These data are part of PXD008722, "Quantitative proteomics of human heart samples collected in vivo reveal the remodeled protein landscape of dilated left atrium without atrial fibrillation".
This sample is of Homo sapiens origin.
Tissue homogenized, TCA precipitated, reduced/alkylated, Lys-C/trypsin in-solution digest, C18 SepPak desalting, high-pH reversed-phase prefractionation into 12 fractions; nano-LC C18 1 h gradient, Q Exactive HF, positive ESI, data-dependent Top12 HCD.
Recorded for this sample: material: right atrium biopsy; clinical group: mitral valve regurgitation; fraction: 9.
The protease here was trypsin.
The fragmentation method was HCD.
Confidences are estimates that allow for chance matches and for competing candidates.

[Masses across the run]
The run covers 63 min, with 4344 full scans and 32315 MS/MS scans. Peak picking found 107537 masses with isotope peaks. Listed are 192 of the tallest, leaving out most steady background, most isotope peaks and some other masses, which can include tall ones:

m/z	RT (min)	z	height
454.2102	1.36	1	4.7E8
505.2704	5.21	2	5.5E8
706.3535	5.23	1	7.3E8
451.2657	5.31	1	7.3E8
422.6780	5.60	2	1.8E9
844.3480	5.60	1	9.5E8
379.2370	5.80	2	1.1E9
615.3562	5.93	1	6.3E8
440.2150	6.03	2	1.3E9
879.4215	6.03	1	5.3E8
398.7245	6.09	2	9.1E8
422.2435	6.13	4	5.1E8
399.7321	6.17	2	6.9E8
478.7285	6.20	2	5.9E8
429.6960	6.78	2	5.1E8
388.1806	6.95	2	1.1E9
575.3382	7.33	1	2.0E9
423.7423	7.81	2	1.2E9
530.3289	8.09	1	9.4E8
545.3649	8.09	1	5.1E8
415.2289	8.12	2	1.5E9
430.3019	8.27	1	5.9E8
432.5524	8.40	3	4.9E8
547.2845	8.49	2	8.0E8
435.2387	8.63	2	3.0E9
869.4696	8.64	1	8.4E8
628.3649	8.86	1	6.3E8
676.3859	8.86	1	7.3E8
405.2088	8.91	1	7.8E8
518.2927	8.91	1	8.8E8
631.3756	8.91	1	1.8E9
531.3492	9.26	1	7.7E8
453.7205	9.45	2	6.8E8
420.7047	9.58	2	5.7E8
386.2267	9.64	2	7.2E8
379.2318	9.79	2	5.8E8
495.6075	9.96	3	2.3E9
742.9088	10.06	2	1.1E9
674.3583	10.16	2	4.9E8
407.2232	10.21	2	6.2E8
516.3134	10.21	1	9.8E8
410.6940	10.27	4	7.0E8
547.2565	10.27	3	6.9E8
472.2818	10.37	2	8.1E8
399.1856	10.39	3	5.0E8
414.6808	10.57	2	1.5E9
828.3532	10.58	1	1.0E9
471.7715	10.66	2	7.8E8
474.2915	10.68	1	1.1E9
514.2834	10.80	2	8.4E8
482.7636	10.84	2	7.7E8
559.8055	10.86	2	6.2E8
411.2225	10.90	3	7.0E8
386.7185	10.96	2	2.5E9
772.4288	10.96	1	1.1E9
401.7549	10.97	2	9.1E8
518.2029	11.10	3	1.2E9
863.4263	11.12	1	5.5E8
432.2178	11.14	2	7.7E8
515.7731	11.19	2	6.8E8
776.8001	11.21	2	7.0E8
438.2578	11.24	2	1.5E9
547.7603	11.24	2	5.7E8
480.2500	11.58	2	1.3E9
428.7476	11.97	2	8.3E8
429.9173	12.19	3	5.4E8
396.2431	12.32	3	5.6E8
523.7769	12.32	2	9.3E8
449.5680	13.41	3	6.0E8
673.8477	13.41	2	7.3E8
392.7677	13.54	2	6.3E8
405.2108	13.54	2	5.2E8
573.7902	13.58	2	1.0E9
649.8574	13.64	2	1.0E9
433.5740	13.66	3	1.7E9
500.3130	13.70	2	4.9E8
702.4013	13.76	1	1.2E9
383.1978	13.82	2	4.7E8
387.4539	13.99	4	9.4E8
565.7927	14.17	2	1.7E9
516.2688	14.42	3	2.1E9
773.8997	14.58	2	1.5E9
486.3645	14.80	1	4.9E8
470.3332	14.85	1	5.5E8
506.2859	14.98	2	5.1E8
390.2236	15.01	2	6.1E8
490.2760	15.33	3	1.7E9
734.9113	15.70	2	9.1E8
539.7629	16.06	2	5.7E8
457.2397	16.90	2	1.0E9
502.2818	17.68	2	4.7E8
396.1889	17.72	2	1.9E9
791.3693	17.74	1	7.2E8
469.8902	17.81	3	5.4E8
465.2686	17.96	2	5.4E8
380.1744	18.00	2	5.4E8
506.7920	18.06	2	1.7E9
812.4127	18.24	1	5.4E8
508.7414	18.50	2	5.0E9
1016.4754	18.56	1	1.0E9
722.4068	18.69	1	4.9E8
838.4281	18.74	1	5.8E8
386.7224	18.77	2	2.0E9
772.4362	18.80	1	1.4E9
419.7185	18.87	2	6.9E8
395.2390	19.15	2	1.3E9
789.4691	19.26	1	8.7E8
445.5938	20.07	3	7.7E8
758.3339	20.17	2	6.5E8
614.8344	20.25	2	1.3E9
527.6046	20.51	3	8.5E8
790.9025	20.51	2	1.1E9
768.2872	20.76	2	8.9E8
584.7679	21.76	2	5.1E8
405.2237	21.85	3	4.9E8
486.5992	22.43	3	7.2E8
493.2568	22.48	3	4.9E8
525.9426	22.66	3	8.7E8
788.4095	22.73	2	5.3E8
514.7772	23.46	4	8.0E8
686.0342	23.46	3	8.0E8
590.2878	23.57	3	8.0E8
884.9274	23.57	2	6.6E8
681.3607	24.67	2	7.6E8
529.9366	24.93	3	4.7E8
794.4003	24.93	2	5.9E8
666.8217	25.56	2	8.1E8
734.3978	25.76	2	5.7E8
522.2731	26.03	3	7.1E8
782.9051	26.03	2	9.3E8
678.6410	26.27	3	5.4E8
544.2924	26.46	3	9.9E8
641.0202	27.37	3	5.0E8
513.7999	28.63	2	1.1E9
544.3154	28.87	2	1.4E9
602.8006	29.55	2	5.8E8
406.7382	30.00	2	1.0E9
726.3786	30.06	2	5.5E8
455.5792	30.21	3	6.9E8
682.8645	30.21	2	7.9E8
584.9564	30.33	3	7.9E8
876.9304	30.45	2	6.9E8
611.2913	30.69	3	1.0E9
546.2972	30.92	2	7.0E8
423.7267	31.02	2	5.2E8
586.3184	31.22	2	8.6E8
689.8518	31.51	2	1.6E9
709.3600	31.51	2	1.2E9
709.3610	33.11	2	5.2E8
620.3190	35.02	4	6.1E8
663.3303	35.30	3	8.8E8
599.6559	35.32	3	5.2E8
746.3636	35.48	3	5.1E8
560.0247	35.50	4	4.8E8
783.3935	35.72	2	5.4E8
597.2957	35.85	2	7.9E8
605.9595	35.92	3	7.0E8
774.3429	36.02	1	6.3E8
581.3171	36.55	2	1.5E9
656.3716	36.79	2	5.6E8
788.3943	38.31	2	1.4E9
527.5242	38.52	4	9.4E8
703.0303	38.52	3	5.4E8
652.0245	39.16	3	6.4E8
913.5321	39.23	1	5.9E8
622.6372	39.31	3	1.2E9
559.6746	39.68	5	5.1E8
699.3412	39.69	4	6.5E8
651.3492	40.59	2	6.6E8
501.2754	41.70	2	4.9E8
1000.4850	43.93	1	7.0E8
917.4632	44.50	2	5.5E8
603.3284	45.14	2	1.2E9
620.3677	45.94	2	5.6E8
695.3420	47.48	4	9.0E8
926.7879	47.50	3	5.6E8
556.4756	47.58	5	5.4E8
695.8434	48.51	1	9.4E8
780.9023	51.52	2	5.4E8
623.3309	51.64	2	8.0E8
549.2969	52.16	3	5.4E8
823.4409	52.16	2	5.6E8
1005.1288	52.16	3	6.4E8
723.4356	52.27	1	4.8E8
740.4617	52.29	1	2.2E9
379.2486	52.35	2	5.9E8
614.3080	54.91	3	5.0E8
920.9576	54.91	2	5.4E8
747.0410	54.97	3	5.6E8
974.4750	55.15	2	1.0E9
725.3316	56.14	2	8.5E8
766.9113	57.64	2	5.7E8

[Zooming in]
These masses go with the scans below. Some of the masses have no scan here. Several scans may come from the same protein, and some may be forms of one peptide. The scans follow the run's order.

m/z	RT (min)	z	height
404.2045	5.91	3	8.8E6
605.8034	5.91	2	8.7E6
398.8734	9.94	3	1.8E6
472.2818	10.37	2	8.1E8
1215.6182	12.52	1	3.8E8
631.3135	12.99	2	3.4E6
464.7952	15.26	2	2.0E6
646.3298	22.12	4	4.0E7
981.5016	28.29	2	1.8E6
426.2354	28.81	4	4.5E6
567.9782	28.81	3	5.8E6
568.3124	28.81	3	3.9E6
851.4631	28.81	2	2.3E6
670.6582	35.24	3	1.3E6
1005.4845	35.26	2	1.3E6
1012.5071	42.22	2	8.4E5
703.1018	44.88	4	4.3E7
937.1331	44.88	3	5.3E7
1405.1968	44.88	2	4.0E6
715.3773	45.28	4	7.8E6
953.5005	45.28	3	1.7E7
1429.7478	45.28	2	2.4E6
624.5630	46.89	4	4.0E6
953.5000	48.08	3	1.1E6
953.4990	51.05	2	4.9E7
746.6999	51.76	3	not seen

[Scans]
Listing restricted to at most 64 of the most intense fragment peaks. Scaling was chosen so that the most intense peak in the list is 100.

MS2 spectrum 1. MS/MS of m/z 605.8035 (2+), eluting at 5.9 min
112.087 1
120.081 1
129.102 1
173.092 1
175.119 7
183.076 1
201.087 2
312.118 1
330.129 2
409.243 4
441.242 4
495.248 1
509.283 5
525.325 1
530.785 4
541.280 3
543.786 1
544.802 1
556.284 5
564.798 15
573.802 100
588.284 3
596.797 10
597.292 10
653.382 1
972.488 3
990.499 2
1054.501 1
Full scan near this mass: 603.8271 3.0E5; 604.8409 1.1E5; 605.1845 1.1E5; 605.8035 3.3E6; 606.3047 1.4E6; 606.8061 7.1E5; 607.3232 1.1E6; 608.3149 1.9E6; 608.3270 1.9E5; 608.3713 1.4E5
Fragment annotation: 112.09 [Imm-R-NH3], 120.08 [Imm-F], 173.09 [a2], 175.12 [y1], 183.08 [b2-H2O], 201.09 [b2], 312.12 [b3-H2O], 330.13 [b3], 409.24 [y6-CH4SO²⁺], 441.24 [y6²⁺], 509.28 [y8-CH4SO²⁺], 541.28 [y8²⁺], 573.80 [precursor-CH4SO²⁺], 596.80 [precursor-H2O²⁺], 597.29 [precursor-NH3²⁺], 972.49 [b8-CH4SO]
Candidates:
  EAEFQKM(ox)RR (very high, 99%)
Source protein: Myosin-6 (MYH6, P13533) (or a close relative)

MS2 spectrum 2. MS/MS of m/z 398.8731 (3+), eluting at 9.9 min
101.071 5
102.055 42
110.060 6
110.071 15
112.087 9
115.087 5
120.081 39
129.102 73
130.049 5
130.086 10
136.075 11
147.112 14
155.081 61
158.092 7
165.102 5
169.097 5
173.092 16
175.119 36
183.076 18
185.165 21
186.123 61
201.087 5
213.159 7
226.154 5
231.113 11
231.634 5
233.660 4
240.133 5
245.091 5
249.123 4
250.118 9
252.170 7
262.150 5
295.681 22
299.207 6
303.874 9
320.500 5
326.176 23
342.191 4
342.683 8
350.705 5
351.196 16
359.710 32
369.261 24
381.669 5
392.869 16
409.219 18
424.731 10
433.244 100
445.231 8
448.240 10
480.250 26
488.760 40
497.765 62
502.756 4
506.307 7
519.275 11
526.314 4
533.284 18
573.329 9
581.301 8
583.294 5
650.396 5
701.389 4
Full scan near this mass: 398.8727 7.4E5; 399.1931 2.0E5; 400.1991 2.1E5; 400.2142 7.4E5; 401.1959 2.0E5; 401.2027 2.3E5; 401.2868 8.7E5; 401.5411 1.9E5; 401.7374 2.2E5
Relative to scan 1, the neutral mass is about 15.99 Da lighter. The peaks in common include that scan's b2 and y1. Shifted by that mass, divided by the ion's charge: that scan's y6²⁺ to 433.24, y8²⁺ to 533.28.
Fragment annotation: 101.07 [Imm-Q], 102.06 [a1], 112.09 [Imm-R-NH3], 120.08 [Imm-F], 158.09 [y1-NH3], 173.09 [a2], 175.12 [y1], 183.08 [b2-H2O], 201.09 [b2], 231.63 [y3²⁺], 295.68 [y4²⁺], 351.20 [y5-NH3²⁺], 359.71 [y5²⁺], 392.87 [precursor-H2O³⁺], 424.73 [y6-NH3²⁺], 433.24 [y6²⁺], 445.23 [y3-NH3], 488.76 [y7-H2O²⁺], 497.77 [y7²⁺], 533.28 [y8²⁺], 573.33 [y4-NH3], 701.39 [y5-NH3]
Candidates:
  EAEFQKMRR (very high, 99%)
Source protein: Myosin-6 (MYH6, P13533) (or a close relative)

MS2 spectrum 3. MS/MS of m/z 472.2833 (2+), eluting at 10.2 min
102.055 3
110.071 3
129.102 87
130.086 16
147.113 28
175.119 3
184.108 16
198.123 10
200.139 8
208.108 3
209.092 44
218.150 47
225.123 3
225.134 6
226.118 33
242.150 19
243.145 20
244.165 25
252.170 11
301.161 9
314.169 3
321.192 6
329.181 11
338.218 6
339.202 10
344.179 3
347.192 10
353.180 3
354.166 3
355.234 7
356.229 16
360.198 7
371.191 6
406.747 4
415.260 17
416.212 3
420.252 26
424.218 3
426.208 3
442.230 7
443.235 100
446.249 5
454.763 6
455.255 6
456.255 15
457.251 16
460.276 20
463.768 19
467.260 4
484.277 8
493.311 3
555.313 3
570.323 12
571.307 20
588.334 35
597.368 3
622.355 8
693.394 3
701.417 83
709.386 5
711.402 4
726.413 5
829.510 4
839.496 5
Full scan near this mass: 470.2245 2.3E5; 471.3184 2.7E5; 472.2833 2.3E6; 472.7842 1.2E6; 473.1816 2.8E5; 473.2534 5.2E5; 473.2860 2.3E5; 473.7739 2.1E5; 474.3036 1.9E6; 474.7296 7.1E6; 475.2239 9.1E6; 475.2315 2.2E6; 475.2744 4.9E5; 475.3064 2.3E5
Fragment annotation: 102.06 [Imm-E], 129.10 [y1-H2O], 130.09 [y1-NH3], 147.11 [y1], 200.14 [y2-H2O], 218.15 [y2], 225.13 [b2-H2O], 226.12 [b2-NH3], 242.15 [internal-IQ], 243.15 [b2], 314.17 [internal-LEA], 329.18 [y3-H2O], 338.22 [b3-H2O], 339.20 [b3-NH3], 347.19 [y3], 353.18 [internal-QLE-H2O], 355.23 [internal-IQL], 356.23 [b3], 371.19 [internal-QLE], 406.75 [y7-NH3²⁺], 415.26 [y7²⁺], 442.23 [internal-QLEA], 460.28 [y4], 463.77 [precursor-NH3²⁺], 467.26 [b4-NH3], 484.28 [internal-IQLE], 570.32 [y5-H2O], 571.31 [y5-NH3], 588.33 [y5], 597.37 [b5], 701.42 [y6], 709.39 [b6-NH3], 726.41 [b6], 829.51 [y7]
Candidates:
  NKIQLEAK (very high, 99%)
Source protein: Myosin-6 (MYH6, P13533) (or a close relative)

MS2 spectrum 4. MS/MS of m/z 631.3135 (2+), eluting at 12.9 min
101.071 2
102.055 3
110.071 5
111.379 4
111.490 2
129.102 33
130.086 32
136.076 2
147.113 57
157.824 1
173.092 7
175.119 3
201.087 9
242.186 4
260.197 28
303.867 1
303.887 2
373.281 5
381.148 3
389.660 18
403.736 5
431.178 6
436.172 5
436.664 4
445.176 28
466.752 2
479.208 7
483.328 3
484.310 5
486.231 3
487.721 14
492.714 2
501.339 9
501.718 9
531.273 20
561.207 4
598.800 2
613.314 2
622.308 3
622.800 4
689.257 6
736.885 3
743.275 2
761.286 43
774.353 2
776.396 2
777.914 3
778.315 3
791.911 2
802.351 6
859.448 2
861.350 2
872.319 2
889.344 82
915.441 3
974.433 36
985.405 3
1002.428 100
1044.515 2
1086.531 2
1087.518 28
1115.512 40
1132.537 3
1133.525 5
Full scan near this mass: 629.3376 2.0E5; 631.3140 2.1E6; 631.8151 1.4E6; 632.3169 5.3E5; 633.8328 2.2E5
Fragment annotation: 101.07 [Imm-Q], 102.06 [Imm-E], 129.10 [y1-H2O], 130.09 [y1-NH3], 147.11 [y1], 173.09 [a2], 201.09 [b2], 242.19 [y2-H2O], 260.20 [y2], 373.28 [y3], 381.15 [b6²⁺], 436.17 [b7-H2O²⁺], 436.66 [b7-NH3²⁺], 445.18 [b7²⁺], 466.75 [y7²⁺], 483.33 [y4-H2O], 484.31 [y4-NH3], 486.23 [b4], 492.71 [b8-H2O²⁺], 501.34 [y4], 501.72 [b8²⁺], 531.27 [y8²⁺], 561.21 [internal-ERC(cam)D], 622.31 [precursor-H2O²⁺], 622.80 [precursor-NH3²⁺], 743.28 [b6-H2O], 761.29 [b6], 776.40 [y6], 861.35 [a7], 872.32 [b7-NH3], 889.34 [b7], 974.43 [a8], 985.41 [b8-NH3], 1002.43 [b8], 1044.52 [y8-NH3], 1087.52 [a9], 1115.51 [b9]
Candidates:
  AEERC(cam)DQLIK (very high, 99%)
Source protein: Myosin-6 (MYH6, P13533) (or a close relative)

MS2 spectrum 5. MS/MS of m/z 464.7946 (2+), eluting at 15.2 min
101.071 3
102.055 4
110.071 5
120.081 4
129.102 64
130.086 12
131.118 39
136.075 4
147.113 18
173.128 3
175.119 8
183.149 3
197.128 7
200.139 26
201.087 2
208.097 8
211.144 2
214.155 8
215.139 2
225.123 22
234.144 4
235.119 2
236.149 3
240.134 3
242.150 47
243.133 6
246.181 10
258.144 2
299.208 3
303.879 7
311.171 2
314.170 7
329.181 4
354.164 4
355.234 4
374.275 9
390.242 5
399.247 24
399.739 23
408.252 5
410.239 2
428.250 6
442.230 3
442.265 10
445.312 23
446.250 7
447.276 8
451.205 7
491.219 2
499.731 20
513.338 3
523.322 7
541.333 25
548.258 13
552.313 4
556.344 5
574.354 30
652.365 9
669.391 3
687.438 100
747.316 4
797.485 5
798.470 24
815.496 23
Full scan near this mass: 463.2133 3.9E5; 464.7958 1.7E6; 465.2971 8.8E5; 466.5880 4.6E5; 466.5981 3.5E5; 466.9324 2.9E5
Fragment annotation: 101.07 [Imm-Q], 102.06 [Imm-E], 129.10 [y1-H2O], 130.09 [y1-NH3], 147.11 [y1], 200.14 [internal-AK], 201.09 [internal-EA], 214.16 [a2], 215.14 [internal-LE-CO], 225.12 [b2-NH3], 242.15 [b2], 243.13 [internal-LE], 246.18 [y2], 299.21 [internal-AKV], 311.17 [internal-EAK-H2O], 314.17 [internal-LEA], 329.18 [internal-EAK], 355.23 [b3], 374.28 [y3], 399.25 [y7-H2O²⁺], 399.74 [y7-NH3²⁺], 408.25 [y7²⁺], 428.25 [internal-EAKV], 442.23 [internal-QLEA], 442.27 [internal-LEAK], 445.31 [y4], 556.34 [y5-H2O], 574.35 [y5], 687.44 [y6], 797.49 [y7-H2O], 798.47 [y7-NH3], 815.50 [y7]
Candidates:
  IQLEAKVK (very high, 99%)
Source protein: Myosin-6 (MYH6, P13533) (or a close relative)

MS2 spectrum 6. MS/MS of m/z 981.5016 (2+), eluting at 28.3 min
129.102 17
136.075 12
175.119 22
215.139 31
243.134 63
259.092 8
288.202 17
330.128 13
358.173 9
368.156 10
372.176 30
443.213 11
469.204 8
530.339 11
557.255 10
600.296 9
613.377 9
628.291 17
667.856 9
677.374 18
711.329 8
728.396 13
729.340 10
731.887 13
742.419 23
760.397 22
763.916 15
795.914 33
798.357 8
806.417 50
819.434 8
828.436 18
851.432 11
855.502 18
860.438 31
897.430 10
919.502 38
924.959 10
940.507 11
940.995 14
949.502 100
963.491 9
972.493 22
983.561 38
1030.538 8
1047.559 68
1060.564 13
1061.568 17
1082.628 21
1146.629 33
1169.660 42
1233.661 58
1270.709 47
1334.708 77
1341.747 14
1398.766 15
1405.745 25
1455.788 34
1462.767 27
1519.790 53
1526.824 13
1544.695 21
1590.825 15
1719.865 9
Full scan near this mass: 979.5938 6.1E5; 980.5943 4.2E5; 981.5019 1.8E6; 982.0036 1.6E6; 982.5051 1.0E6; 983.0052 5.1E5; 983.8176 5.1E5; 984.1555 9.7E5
Fragment annotation: none
Candidates: no confident match

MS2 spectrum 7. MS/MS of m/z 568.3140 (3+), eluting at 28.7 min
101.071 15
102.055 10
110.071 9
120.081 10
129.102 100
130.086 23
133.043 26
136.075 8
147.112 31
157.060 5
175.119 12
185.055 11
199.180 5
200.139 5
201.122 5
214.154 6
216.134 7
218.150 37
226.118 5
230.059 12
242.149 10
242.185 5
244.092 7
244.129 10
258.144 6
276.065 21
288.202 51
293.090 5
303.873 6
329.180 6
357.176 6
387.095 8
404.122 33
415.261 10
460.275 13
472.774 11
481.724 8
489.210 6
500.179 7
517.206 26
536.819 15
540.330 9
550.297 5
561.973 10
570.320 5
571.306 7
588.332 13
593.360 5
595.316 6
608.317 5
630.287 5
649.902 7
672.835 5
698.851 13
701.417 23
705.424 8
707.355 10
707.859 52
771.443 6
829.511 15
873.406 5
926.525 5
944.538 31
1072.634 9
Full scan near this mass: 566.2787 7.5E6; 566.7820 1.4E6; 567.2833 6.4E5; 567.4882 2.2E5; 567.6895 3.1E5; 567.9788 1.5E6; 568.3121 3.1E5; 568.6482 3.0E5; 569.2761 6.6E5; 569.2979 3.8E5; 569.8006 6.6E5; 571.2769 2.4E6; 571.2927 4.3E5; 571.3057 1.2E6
Fragment annotation: 101.07 [Imm-Q], 102.06 [Imm-E], 129.10 [y1-H2O], 130.09 [y1-NH3], 133.04 [a1], 147.11 [y1], 200.14 [y2-H2O], 201.12 [y2-NH3], 214.15 [internal-QL-CO], 216.13 [internal-KN(deam)-CO], 218.15 [y2], 242.15 [internal-QL], 242.19 [internal-IK], 244.09 [internal-DQ], 244.13 [internal-KN(deam)], 276.07 [b2], 329.18 [y3-H2O], 357.18 [internal-DQL], 387.10 [b3-NH3], 404.12 [b3], 415.26 [y7²⁺], 460.28 [y4], 472.77 [y8²⁺], 489.21 [a4], 500.18 [b4-NH3], 517.21 [b4], 536.82 [y9²⁺], 561.97 [precursor-H2O³⁺], 570.32 [y5-H2O], 571.31 [y5-NH3], 588.33 [y5], 593.36 [y10²⁺], 630.29 [b5], 649.90 [y11²⁺], 701.42 [y6], 705.42 [y12-NH3²⁺], 771.44 [y13²⁺], 829.51 [y7], 873.41 [b7], 926.53 [y8-H2O], 944.54 [y8], 1072.63 [y9]
Candidates:
  C(cam)DQLIKN(deam)KIQLEAK selected as M+1 (high, 90%)
Source protein: Myosin-6 (MYH6, P13533) (or a close relative)

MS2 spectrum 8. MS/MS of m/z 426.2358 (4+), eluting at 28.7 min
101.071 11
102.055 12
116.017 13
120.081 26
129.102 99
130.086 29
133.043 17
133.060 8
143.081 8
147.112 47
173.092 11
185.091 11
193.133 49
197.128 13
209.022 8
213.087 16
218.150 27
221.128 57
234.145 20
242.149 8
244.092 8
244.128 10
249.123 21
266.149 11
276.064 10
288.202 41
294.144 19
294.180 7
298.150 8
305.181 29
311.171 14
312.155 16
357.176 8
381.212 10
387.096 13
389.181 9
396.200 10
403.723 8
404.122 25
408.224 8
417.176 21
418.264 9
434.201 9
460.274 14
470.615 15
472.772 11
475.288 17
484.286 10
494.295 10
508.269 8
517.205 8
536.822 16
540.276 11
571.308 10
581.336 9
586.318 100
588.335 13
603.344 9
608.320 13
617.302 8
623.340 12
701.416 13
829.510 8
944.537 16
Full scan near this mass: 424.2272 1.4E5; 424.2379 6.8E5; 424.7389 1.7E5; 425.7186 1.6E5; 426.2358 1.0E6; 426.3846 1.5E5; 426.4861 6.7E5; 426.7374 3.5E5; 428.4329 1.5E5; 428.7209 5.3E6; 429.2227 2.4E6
Compared with scan 3, this peptide measures about 758.36 Da heavier. Recurring here: scan 3's y1, y2, y4, y5, y6 and y7.
Fragment annotation: 101.07 [Imm-Q], 102.06 [Imm-E], 129.10 [y1-H2O], 130.09 [y1-NH3], 133.04 [a1], 147.11 [y1], 218.15 [y2], 276.06 [b2], 357.18 [internal-DQL], 387.10 [b3-NH3], 404.12 [b3], 460.27 [y4], 472.77 [y8²⁺], 517.21 [b4], 536.82 [y9²⁺], 571.31 [y5-NH3], 588.34 [y5], 701.42 [y6], 829.51 [y7], 944.54 [y8]
Candidates:
  C(cam)DQLIKN(deam)KIQLEAK (very high, 99%)
Source protein: Myosin-6 (MYH6, P13533) (or a close relative)

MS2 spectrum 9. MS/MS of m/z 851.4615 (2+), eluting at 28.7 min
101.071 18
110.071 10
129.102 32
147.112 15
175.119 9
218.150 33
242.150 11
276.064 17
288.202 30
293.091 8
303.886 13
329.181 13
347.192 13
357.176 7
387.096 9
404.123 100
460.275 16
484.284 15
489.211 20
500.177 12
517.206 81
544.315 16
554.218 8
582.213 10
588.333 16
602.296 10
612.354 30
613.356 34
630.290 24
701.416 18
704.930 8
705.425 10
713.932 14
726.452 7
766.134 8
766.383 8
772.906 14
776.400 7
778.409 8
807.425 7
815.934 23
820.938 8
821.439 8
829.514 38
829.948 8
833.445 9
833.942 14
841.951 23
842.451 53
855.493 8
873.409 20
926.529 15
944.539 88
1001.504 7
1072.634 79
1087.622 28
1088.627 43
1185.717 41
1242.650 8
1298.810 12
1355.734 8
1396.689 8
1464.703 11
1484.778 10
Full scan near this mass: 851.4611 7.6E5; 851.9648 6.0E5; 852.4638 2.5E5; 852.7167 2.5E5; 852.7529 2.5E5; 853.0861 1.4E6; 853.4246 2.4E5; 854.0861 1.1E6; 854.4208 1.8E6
The same neutral mass as scan 8, in a different charge state and at about the same time. Recurring here: that scan's b4, y1, y2, y4, y5, y6, y7 and y8.
Fragment annotation: 101.07 [Imm-Q], 129.10 [y1-H2O], 147.11 [y1], 218.15 [y2], 242.15 [internal-QL], 276.06 [b2], 329.18 [y3-H2O], 347.19 [y3], 357.18 [internal-DQL], 387.10 [b3-NH3], 404.12 [b3], 460.28 [y4], 489.21 [a4], 500.18 [b4-NH3], 517.21 [b4], 588.33 [y5], 602.30 [a5], 630.29 [b5], 701.42 [y6], 704.93 [y12-H2O²⁺], 705.43 [y12-NH3²⁺], 713.93 [y12²⁺], 778.41 [b13²⁺], 829.51 [y7], 842.45 [precursor-H2O²⁺], 873.41 [b7], 926.53 [y8-H2O], 944.54 [y8], 1001.50 [b8], 1072.63 [y9], 1185.72 [y10], 1242.65 [b10], 1298.81 [y11], 1355.73 [b11], 1484.78 [b12]
Candidates:
  C(cam)DQLIKN(deam)KIQLEAK (very high, 99%)
Source protein: Myosin-6 (MYH6, P13533) (or a close relative)

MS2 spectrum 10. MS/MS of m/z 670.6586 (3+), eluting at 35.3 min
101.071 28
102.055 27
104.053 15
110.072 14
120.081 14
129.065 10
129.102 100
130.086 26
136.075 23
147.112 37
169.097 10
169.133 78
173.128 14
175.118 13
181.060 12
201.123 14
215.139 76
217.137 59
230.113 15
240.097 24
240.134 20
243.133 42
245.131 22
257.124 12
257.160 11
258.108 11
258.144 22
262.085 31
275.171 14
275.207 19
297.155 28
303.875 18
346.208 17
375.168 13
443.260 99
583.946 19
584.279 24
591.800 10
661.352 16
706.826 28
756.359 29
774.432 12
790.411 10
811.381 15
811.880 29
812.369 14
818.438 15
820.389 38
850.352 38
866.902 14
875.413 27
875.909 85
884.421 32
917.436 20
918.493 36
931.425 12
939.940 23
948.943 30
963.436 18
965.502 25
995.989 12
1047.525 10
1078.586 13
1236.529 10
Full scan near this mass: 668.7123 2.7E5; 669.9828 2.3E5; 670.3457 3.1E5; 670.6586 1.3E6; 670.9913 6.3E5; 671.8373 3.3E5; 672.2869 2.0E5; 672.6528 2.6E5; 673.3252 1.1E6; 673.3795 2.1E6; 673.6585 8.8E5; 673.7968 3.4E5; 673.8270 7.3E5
Fragment annotation: 101.07 [Imm-Q], 102.06 [Imm-E], 129.10 [y1-H2O], 130.09 [y1-NH3], 147.11 [y1], 173.13 [internal-SL-CO], 201.12 [internal-SL], 215.14 [a2], 230.11 [internal-EQ-CO], 240.10 [internal-EQ-H2O], 243.13 [b2], 257.12 [internal-QQ], 258.11 [internal-EQ], 258.14 [y4-NH3²⁺], 275.21 [y2], 661.35 [y5], 706.83 [y12²⁺], 756.36 [y13²⁺], 774.43 [y6], 811.38 [y14-H2O²⁺], 811.88 [y14-NH3²⁺], 820.39 [y14²⁺], 850.35 [b7], 875.41 [y15-H2O²⁺], 875.91 [y15-NH3²⁺], 884.42 [y15²⁺], 918.49 [y8], 939.94 [y16-H2O²⁺], 948.94 [y16²⁺], 963.44 [b8], 1047.53 [y9], 1236.53 [b11]
Candidates:
  LEQQVDDLEGSLEQEKK + a sodium ion in place of a proton (+21.982 Da) (site open) (high, 90%)
Source protein: Myosin-6 (MYH6, P13533) (or a close relative)

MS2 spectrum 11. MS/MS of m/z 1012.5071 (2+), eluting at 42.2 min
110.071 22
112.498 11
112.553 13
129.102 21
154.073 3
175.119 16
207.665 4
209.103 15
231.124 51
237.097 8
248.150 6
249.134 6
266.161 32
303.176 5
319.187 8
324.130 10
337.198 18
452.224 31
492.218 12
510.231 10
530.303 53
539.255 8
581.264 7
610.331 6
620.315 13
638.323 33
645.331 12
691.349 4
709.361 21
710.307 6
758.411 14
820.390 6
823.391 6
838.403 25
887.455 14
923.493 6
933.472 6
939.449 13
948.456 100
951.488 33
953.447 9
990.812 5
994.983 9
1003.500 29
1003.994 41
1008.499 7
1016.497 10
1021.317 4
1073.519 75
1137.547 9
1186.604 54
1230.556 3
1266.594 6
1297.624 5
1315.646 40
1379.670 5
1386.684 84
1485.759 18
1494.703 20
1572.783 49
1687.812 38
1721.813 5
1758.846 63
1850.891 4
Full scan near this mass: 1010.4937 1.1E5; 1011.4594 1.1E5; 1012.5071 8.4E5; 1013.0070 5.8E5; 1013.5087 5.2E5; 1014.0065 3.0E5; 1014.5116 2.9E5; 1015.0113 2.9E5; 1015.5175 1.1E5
Fragment annotation: 110.07 [Imm-H], 175.12 [y1], 209.10 [internal-HA], 248.15 [b2-H2O], 249.13 [b2-NH3], 266.16 [b2], 303.18 [y2], 319.19 [b3-H2O], 324.13 [internal-HAD], 337.20 [b3], 452.22 [b4], 530.30 [y4], 539.26 [b5], 610.33 [a6], 620.32 [b6-H2O], 638.32 [b6], 645.33 [y5], 691.35 [b7-H2O], 709.36 [b7], 758.41 [y6], 820.39 [b8-H2O], 838.40 [b8], 887.46 [y7], 923.49 [a9], 933.47 [b9-H2O], 939.45 [y17-H2O²⁺], 948.46 [y17²⁺], 951.49 [b9], 1003.50 [precursor-H2O²⁺], 1003.99 [precursor-NH3²⁺], 1008.50 [b10], 1016.50 [y8], 1073.52 [y9], 1137.55 [b11], 1186.60 [y10], 1266.59 [b12], 1297.62 [y11-H2O], 1315.65 [y11], 1379.67 [b13], 1386.68 [y12], 1485.76 [y13], 1494.70 [b14], 1572.78 [y14], 1687.81 [y15], 1758.85 [y16]
Candidates:
  KHADSVAELGEQ(deam)IDNLQR (very high, 99%)
Source protein: Myosin-6 (MYH6, P13533) (or a close relative)

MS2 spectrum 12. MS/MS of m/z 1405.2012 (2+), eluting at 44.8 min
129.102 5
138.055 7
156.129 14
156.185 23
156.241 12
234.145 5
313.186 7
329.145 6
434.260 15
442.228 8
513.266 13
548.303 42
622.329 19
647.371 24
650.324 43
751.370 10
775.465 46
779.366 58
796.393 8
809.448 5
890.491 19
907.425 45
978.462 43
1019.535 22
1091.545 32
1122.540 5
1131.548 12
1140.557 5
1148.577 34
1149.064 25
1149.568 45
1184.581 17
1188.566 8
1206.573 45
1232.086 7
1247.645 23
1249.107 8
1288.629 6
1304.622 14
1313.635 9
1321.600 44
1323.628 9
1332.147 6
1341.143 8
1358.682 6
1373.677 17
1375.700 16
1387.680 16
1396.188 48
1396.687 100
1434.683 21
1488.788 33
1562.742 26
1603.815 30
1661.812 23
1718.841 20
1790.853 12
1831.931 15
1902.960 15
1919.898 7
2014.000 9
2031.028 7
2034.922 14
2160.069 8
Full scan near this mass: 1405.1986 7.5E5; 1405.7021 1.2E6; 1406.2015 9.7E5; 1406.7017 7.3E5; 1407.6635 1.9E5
Fragment annotation: 129.10 [y1-H2O], 234.15 [y2], 313.19 [b3], 329.15 [internal-QEA], 434.26 [y4], 442.23 [b4], 513.27 [b5], 548.30 [y5], 622.33 [a6], 647.37 [y6], 650.32 [b6], 751.37 [a7], 775.47 [y7], 779.37 [b7], 890.49 [y8], 907.43 [b8], 978.46 [b9], 1019.54 [y9], 1091.55 [b10], 1122.54 [b20-H2O²⁺], 1131.55 [b20²⁺], 1140.56 [y20-NH3²⁺], 1148.58 [y10], 1149.06 [y20²⁺], 1149.57 [y20²⁺+i], 1184.58 [y21²⁺], 1188.57 [b21²⁺], 1206.57 [b11], 1232.09 [b22²⁺], 1247.65 [y11], 1249.11 [y22²⁺], 1288.63 [b23²⁺], 1304.62 [y23-NH3²⁺], 1321.60 [b12], 1323.63 [b24-NH3²⁺], 1332.15 [b24²⁺], 1358.68 [y12-NH3], 1375.70 [y12], 1396.19 [precursor-H2O²⁺], 1396.69 [precursor-NH3²⁺], 1434.68 [b13], 1488.79 [y13], 1562.74 [b14], 1603.82 [y14], 1661.81 [b15], 1718.84 [y15], 1790.85 [b16], 1831.93 [y16], 1902.96 [y17], 1919.90 [b17], 2014.00 [y18-NH3], 2031.03 [y18], 2034.92 [b18], 2160.07 [y19]
Candidates:
  ALQEAHQ(deam)QALDDLQVEEDKVNSLSK (very high, 98%)
Source protein: Myosin-6 (MYH6, P13533)

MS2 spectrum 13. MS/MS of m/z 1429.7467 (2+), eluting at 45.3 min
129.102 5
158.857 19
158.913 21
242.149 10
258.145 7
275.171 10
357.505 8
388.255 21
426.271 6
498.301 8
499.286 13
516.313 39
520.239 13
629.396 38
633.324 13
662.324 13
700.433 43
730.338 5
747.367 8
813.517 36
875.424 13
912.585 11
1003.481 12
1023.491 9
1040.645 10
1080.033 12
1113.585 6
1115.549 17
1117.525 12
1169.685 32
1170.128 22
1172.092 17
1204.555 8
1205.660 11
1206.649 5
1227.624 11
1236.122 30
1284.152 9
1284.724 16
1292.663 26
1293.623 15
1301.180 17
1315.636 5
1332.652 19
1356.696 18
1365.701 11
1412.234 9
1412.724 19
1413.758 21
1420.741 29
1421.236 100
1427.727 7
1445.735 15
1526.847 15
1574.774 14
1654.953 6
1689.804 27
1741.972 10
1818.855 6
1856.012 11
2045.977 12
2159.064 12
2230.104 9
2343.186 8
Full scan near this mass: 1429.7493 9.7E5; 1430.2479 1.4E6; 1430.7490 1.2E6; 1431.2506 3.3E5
Fragment annotation: 129.10 [y1-H2O], 242.15 [internal-LQ], 258.15 [b2], 275.17 [y2], 388.26 [y3], 426.27 [internal-LALQ], 498.30 [y4-H2O], 499.29 [y4-NH3], 516.31 [y4], 520.24 [b4], 629.40 [y5], 633.32 [b5], 700.43 [y6], 730.34 [b6-NH3], 747.37 [b6], 813.52 [y7], 875.42 [b7], 912.59 [y8], 1003.48 [b8], 1023.49 [b17²⁺], 1040.65 [y9], 1080.03 [b18²⁺], 1113.59 [y19²⁺], 1115.55 [b19²⁺], 1117.53 [b9], 1169.69 [y10], 1170.13 [y20²⁺], 1172.09 [b20²⁺], 1204.56 [b10], 1236.12 [b21²⁺], 1284.15 [b22-NH3²⁺], 1284.72 [y11], 1292.66 [b22²⁺], 1301.18 [y22²⁺], 1315.64 [b11-NH3], 1332.65 [b11], 1356.70 [b23²⁺], 1365.70 [y23²⁺], 1413.76 [y12], 1420.74 [precursor-H2O²⁺], 1421.24 [precursor-NH3²⁺], 1427.73 [b12-H2O], 1445.74 [b12], 1526.85 [y13], 1574.77 [b13], 1689.80 [b14], 1741.97 [y15], 1818.86 [b15], 1856.01 [y16], 2045.98 [b17], 2159.06 [b18], 2230.10 [b19], 2343.19 [b20]
Candidates:
  KEFDINQQNSKIEDEQVLALQLQK (very high, 99%)
Source protein: Myosin-6 (MYH6, P13533)

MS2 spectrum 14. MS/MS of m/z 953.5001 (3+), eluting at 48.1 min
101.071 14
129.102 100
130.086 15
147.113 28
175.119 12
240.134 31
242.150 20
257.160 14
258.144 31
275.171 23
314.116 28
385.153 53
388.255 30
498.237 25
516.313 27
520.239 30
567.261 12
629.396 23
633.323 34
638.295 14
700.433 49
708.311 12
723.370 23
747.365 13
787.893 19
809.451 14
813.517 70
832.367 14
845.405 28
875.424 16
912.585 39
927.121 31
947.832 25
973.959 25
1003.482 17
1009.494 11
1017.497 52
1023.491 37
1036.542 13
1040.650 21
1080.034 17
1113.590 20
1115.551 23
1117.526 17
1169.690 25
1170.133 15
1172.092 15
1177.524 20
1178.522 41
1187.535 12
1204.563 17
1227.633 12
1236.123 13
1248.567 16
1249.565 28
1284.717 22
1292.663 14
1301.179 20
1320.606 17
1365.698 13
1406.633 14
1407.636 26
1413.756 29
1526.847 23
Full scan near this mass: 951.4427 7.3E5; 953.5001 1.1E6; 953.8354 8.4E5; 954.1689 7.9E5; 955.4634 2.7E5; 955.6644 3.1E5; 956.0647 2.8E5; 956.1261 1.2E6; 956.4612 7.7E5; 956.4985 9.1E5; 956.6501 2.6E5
Same neutral mass as scan 13, at another charge, but 3 min later. Shared peaks include that scan's y10, y11, y12, y13, y19²⁺, y20²⁺, y22²⁺ and y23²⁺.
Fragment annotation: 101.07 [Imm-Q], 129.10 [y1-H2O], 130.09 [y1-NH3], 147.11 [y1], 240.13 [b2-H2O], 242.15 [internal-LQ], 257.16 [y2-H2O], 258.14 [b2], 275.17 [y2], 388.26 [y3], 516.31 [y4], 520.24 [b4], 629.40 [y5], 633.32 [b5], 700.43 [y6], 723.37 [b12²⁺], 747.37 [b6], 787.89 [b13²⁺], 813.52 [y7], 845.41 [b14²⁺], 875.42 [b7], 912.59 [y8], 947.83 [precursor-NH3³⁺], 973.96 [b16²⁺], 1003.48 [b8], 1023.49 [b17²⁺], 1040.65 [y9], 1080.03 [b18²⁺], 1113.59 [y19²⁺], 1115.55 [b19²⁺], 1117.53 [b9], 1169.69 [y10], 1170.13 [y20²⁺], 1172.09 [b20²⁺], 1187.54 [b10-NH3], 1204.56 [b10], 1227.63 [y21²⁺], 1236.12 [b21²⁺], 1284.72 [y11], 1292.66 [b22²⁺], 1301.18 [y22²⁺], 1365.70 [y23²⁺], 1413.76 [y12], 1526.85 [y13]
Candidates:
  KEFDINQQNSKIEDEQVLALQLQK (very high, 99%)
Source protein: Myosin-6 (MYH6, P13533)

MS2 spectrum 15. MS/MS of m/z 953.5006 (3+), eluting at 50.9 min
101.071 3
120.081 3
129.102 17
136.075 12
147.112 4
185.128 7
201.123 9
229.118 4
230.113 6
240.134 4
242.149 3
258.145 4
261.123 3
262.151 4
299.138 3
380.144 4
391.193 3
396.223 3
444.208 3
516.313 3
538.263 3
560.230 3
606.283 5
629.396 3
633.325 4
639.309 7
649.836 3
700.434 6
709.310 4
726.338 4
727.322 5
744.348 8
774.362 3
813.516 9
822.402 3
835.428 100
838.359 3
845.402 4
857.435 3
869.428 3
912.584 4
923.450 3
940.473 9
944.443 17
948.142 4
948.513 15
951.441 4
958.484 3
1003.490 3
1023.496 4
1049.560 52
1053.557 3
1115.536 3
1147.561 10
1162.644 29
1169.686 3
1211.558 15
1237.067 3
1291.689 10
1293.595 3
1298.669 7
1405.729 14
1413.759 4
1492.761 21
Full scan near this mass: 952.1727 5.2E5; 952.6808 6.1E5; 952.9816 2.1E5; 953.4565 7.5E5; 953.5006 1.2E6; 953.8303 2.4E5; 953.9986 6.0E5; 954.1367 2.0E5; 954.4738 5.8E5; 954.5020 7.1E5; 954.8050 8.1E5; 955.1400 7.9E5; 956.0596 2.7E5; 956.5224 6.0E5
The same neutral mass as scan 13, in a different charge state, but 6 min later. The peaks in common include that scan's b19²⁺, y4, y5, y6, y7, y8, y10 and y12.
Fragment annotation: 101.07 [Imm-Q], 120.08 [Imm-F], 129.10 [y1-H2O], 147.11 [y1], 240.13 [b2-H2O], 258.15 [b2], 516.31 [y4], 629.40 [y5], 633.33 [b5], 700.43 [y6], 813.52 [y7], 845.40 [b14²⁺], 912.58 [y8], 1003.49 [b8], 1023.50 [b17²⁺], 1115.54 [b19²⁺], 1169.69 [y10], 1413.76 [y12]
Candidates:
  KEFDINQQNSKIEDEQVLALQLQK (high, 90%)
Source protein: Myosin-6 (MYH6, P13533)
Probable co-eluting peptide: LATQSNEITIPVTFESR [z=2] - 185.13 [b2], 262.15 [y2], 391.19 [y3], 538.26 [y4], 639.31 [y5], 744.35 [b7], 835.43 [y7], 857.44 [b8], 948.51 [y8], 958.48 [b9], 1049.56 [y9], 1162.64 [y10], 1291.69 [y11], 1405.73 [y12], 1492.76 [y13]

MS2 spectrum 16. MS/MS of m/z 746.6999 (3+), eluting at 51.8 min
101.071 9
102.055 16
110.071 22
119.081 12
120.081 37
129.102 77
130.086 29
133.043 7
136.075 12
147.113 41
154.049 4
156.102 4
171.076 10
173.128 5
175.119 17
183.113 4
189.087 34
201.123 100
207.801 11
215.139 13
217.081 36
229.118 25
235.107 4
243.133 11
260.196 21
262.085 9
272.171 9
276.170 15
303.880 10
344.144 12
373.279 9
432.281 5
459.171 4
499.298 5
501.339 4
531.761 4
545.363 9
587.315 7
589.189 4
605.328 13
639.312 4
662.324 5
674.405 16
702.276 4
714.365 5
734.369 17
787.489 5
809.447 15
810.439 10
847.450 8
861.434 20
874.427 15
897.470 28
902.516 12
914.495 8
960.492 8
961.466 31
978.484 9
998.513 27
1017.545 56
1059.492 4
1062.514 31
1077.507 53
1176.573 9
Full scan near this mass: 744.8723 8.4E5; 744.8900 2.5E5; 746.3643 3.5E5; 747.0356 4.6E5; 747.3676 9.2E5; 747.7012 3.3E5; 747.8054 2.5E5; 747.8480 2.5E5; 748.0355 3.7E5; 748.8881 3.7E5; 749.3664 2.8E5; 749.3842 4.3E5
Fragment annotation: 101.07 [Imm-Q], 102.06 [Imm-E], 120.08 [Imm-F], 129.10 [y1-H2O], 130.09 [y1-NH3], 147.11 [y1], 189.09 [a2], 217.08 [b2], 260.20 [y2], 344.14 [internal-LDD], 373.28 [y3], 501.34 [y4], 531.76 [y9²⁺], 587.32 [b5-H2O], 605.33 [b5], 639.31 [b11²⁺], 734.37 [b6], 810.44 [y7-CH4SO], 847.45 [b7], 874.43 [y7], 897.47 [y8-CH4SO], 961.47 [y8], 998.51 [y9-CH4SO], 1059.49 [b9-H2O], 1062.51 [y9], 1077.51 [b9], 1176.57 [b10]
Candidates:
  SEFKLELDDVTSN(-nh3)M(ox)EQIIK (moderate, 70%)
Source protein: Myosin-6 (MYH6, P13533) (or a close relative), if the peptide is right

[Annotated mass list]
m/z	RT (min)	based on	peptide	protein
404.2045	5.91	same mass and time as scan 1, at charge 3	EAEFQKM(ox)RR	MYH6 (or a close relative)
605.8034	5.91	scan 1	EAEFQKM(ox)RR	MYH6 (or a close relative)
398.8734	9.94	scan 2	EAEFQKMRR	MYH6 (or a close relative)
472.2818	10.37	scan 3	NKIQLEAK	MYH6 (or a close relative)
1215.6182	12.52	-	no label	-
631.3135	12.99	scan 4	AEERC(cam)DQLIK	MYH6 (or a close relative)
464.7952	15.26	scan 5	IQLEAKVK	MYH6 (or a close relative)
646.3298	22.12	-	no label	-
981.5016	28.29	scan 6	no label	-
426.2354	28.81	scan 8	C(cam)DQLIKN(deam)KIQLEAK	MYH6 (or a close relative)
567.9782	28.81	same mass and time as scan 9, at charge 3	C(cam)DQLIKN(deam)KIQLEAK	MYH6 (or a close relative)
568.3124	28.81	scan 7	C(cam)DQLIKN(deam)KIQLEAK selected as M+1	MYH6 (or a close relative)
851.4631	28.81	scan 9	C(cam)DQLIKN(deam)KIQLEAK	MYH6 (or a close relative)
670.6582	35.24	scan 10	LEQQVDDLEGSLEQEKK, carrying a sodium ion in place of a proton (+21.982 Da) at an undetermined site	MYH6 (or a close relative)
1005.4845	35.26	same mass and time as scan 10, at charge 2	LEQQVDDLEGSLEQEKK + a sodium ion in place of a proton (+21.982 Da) (site open)	MYH6 (or a close relative)
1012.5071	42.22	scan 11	KHADSVAELGEQ(deam)IDNLQR	MYH6 (or a close relative)
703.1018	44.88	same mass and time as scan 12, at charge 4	ALQEAHQ(deam)QALDDLQVEEDKVNSLSK	MYH6
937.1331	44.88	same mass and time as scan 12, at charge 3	ALQEAHQ(deam)QALDDLQVEEDKVNSLSK	MYH6
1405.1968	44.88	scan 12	ALQEAHQ(deam)QALDDLQVEEDKVNSLSK	MYH6
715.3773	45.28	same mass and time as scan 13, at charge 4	KEFDINQQNSKIEDEQVLALQLQK	MYH6
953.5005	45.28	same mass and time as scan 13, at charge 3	KEFDINQQNSKIEDEQVLALQLQK	MYH6
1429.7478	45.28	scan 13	KEFDINQQNSKIEDEQVLALQLQK	MYH6
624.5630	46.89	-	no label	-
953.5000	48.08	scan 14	KEFDINQQNSKIEDEQVLALQLQK	MYH6
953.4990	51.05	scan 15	KEFDINQQNSKIEDEQVLALQLQK	MYH6
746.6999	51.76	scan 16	SEFKLELDDVTSN(-nh3)M(ox)EQIIK (uncertain)	MYH6 (or a close relative), if the peptide is right

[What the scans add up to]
- Scans 1, 2, 3, 4, 5, 7, 8, 9, 10, 11, 12, 13, 14 and 15: 9 peptides of Myosin-6 (MYH6, P13533). These scans cover residues 903-922, 1000-1024, 1029-1045, 1085-1108, 1170-1178 and 1197-1214 of its 1939 residues. 7 of the peptides could also come from a close relative. Scan 16 may belong here too.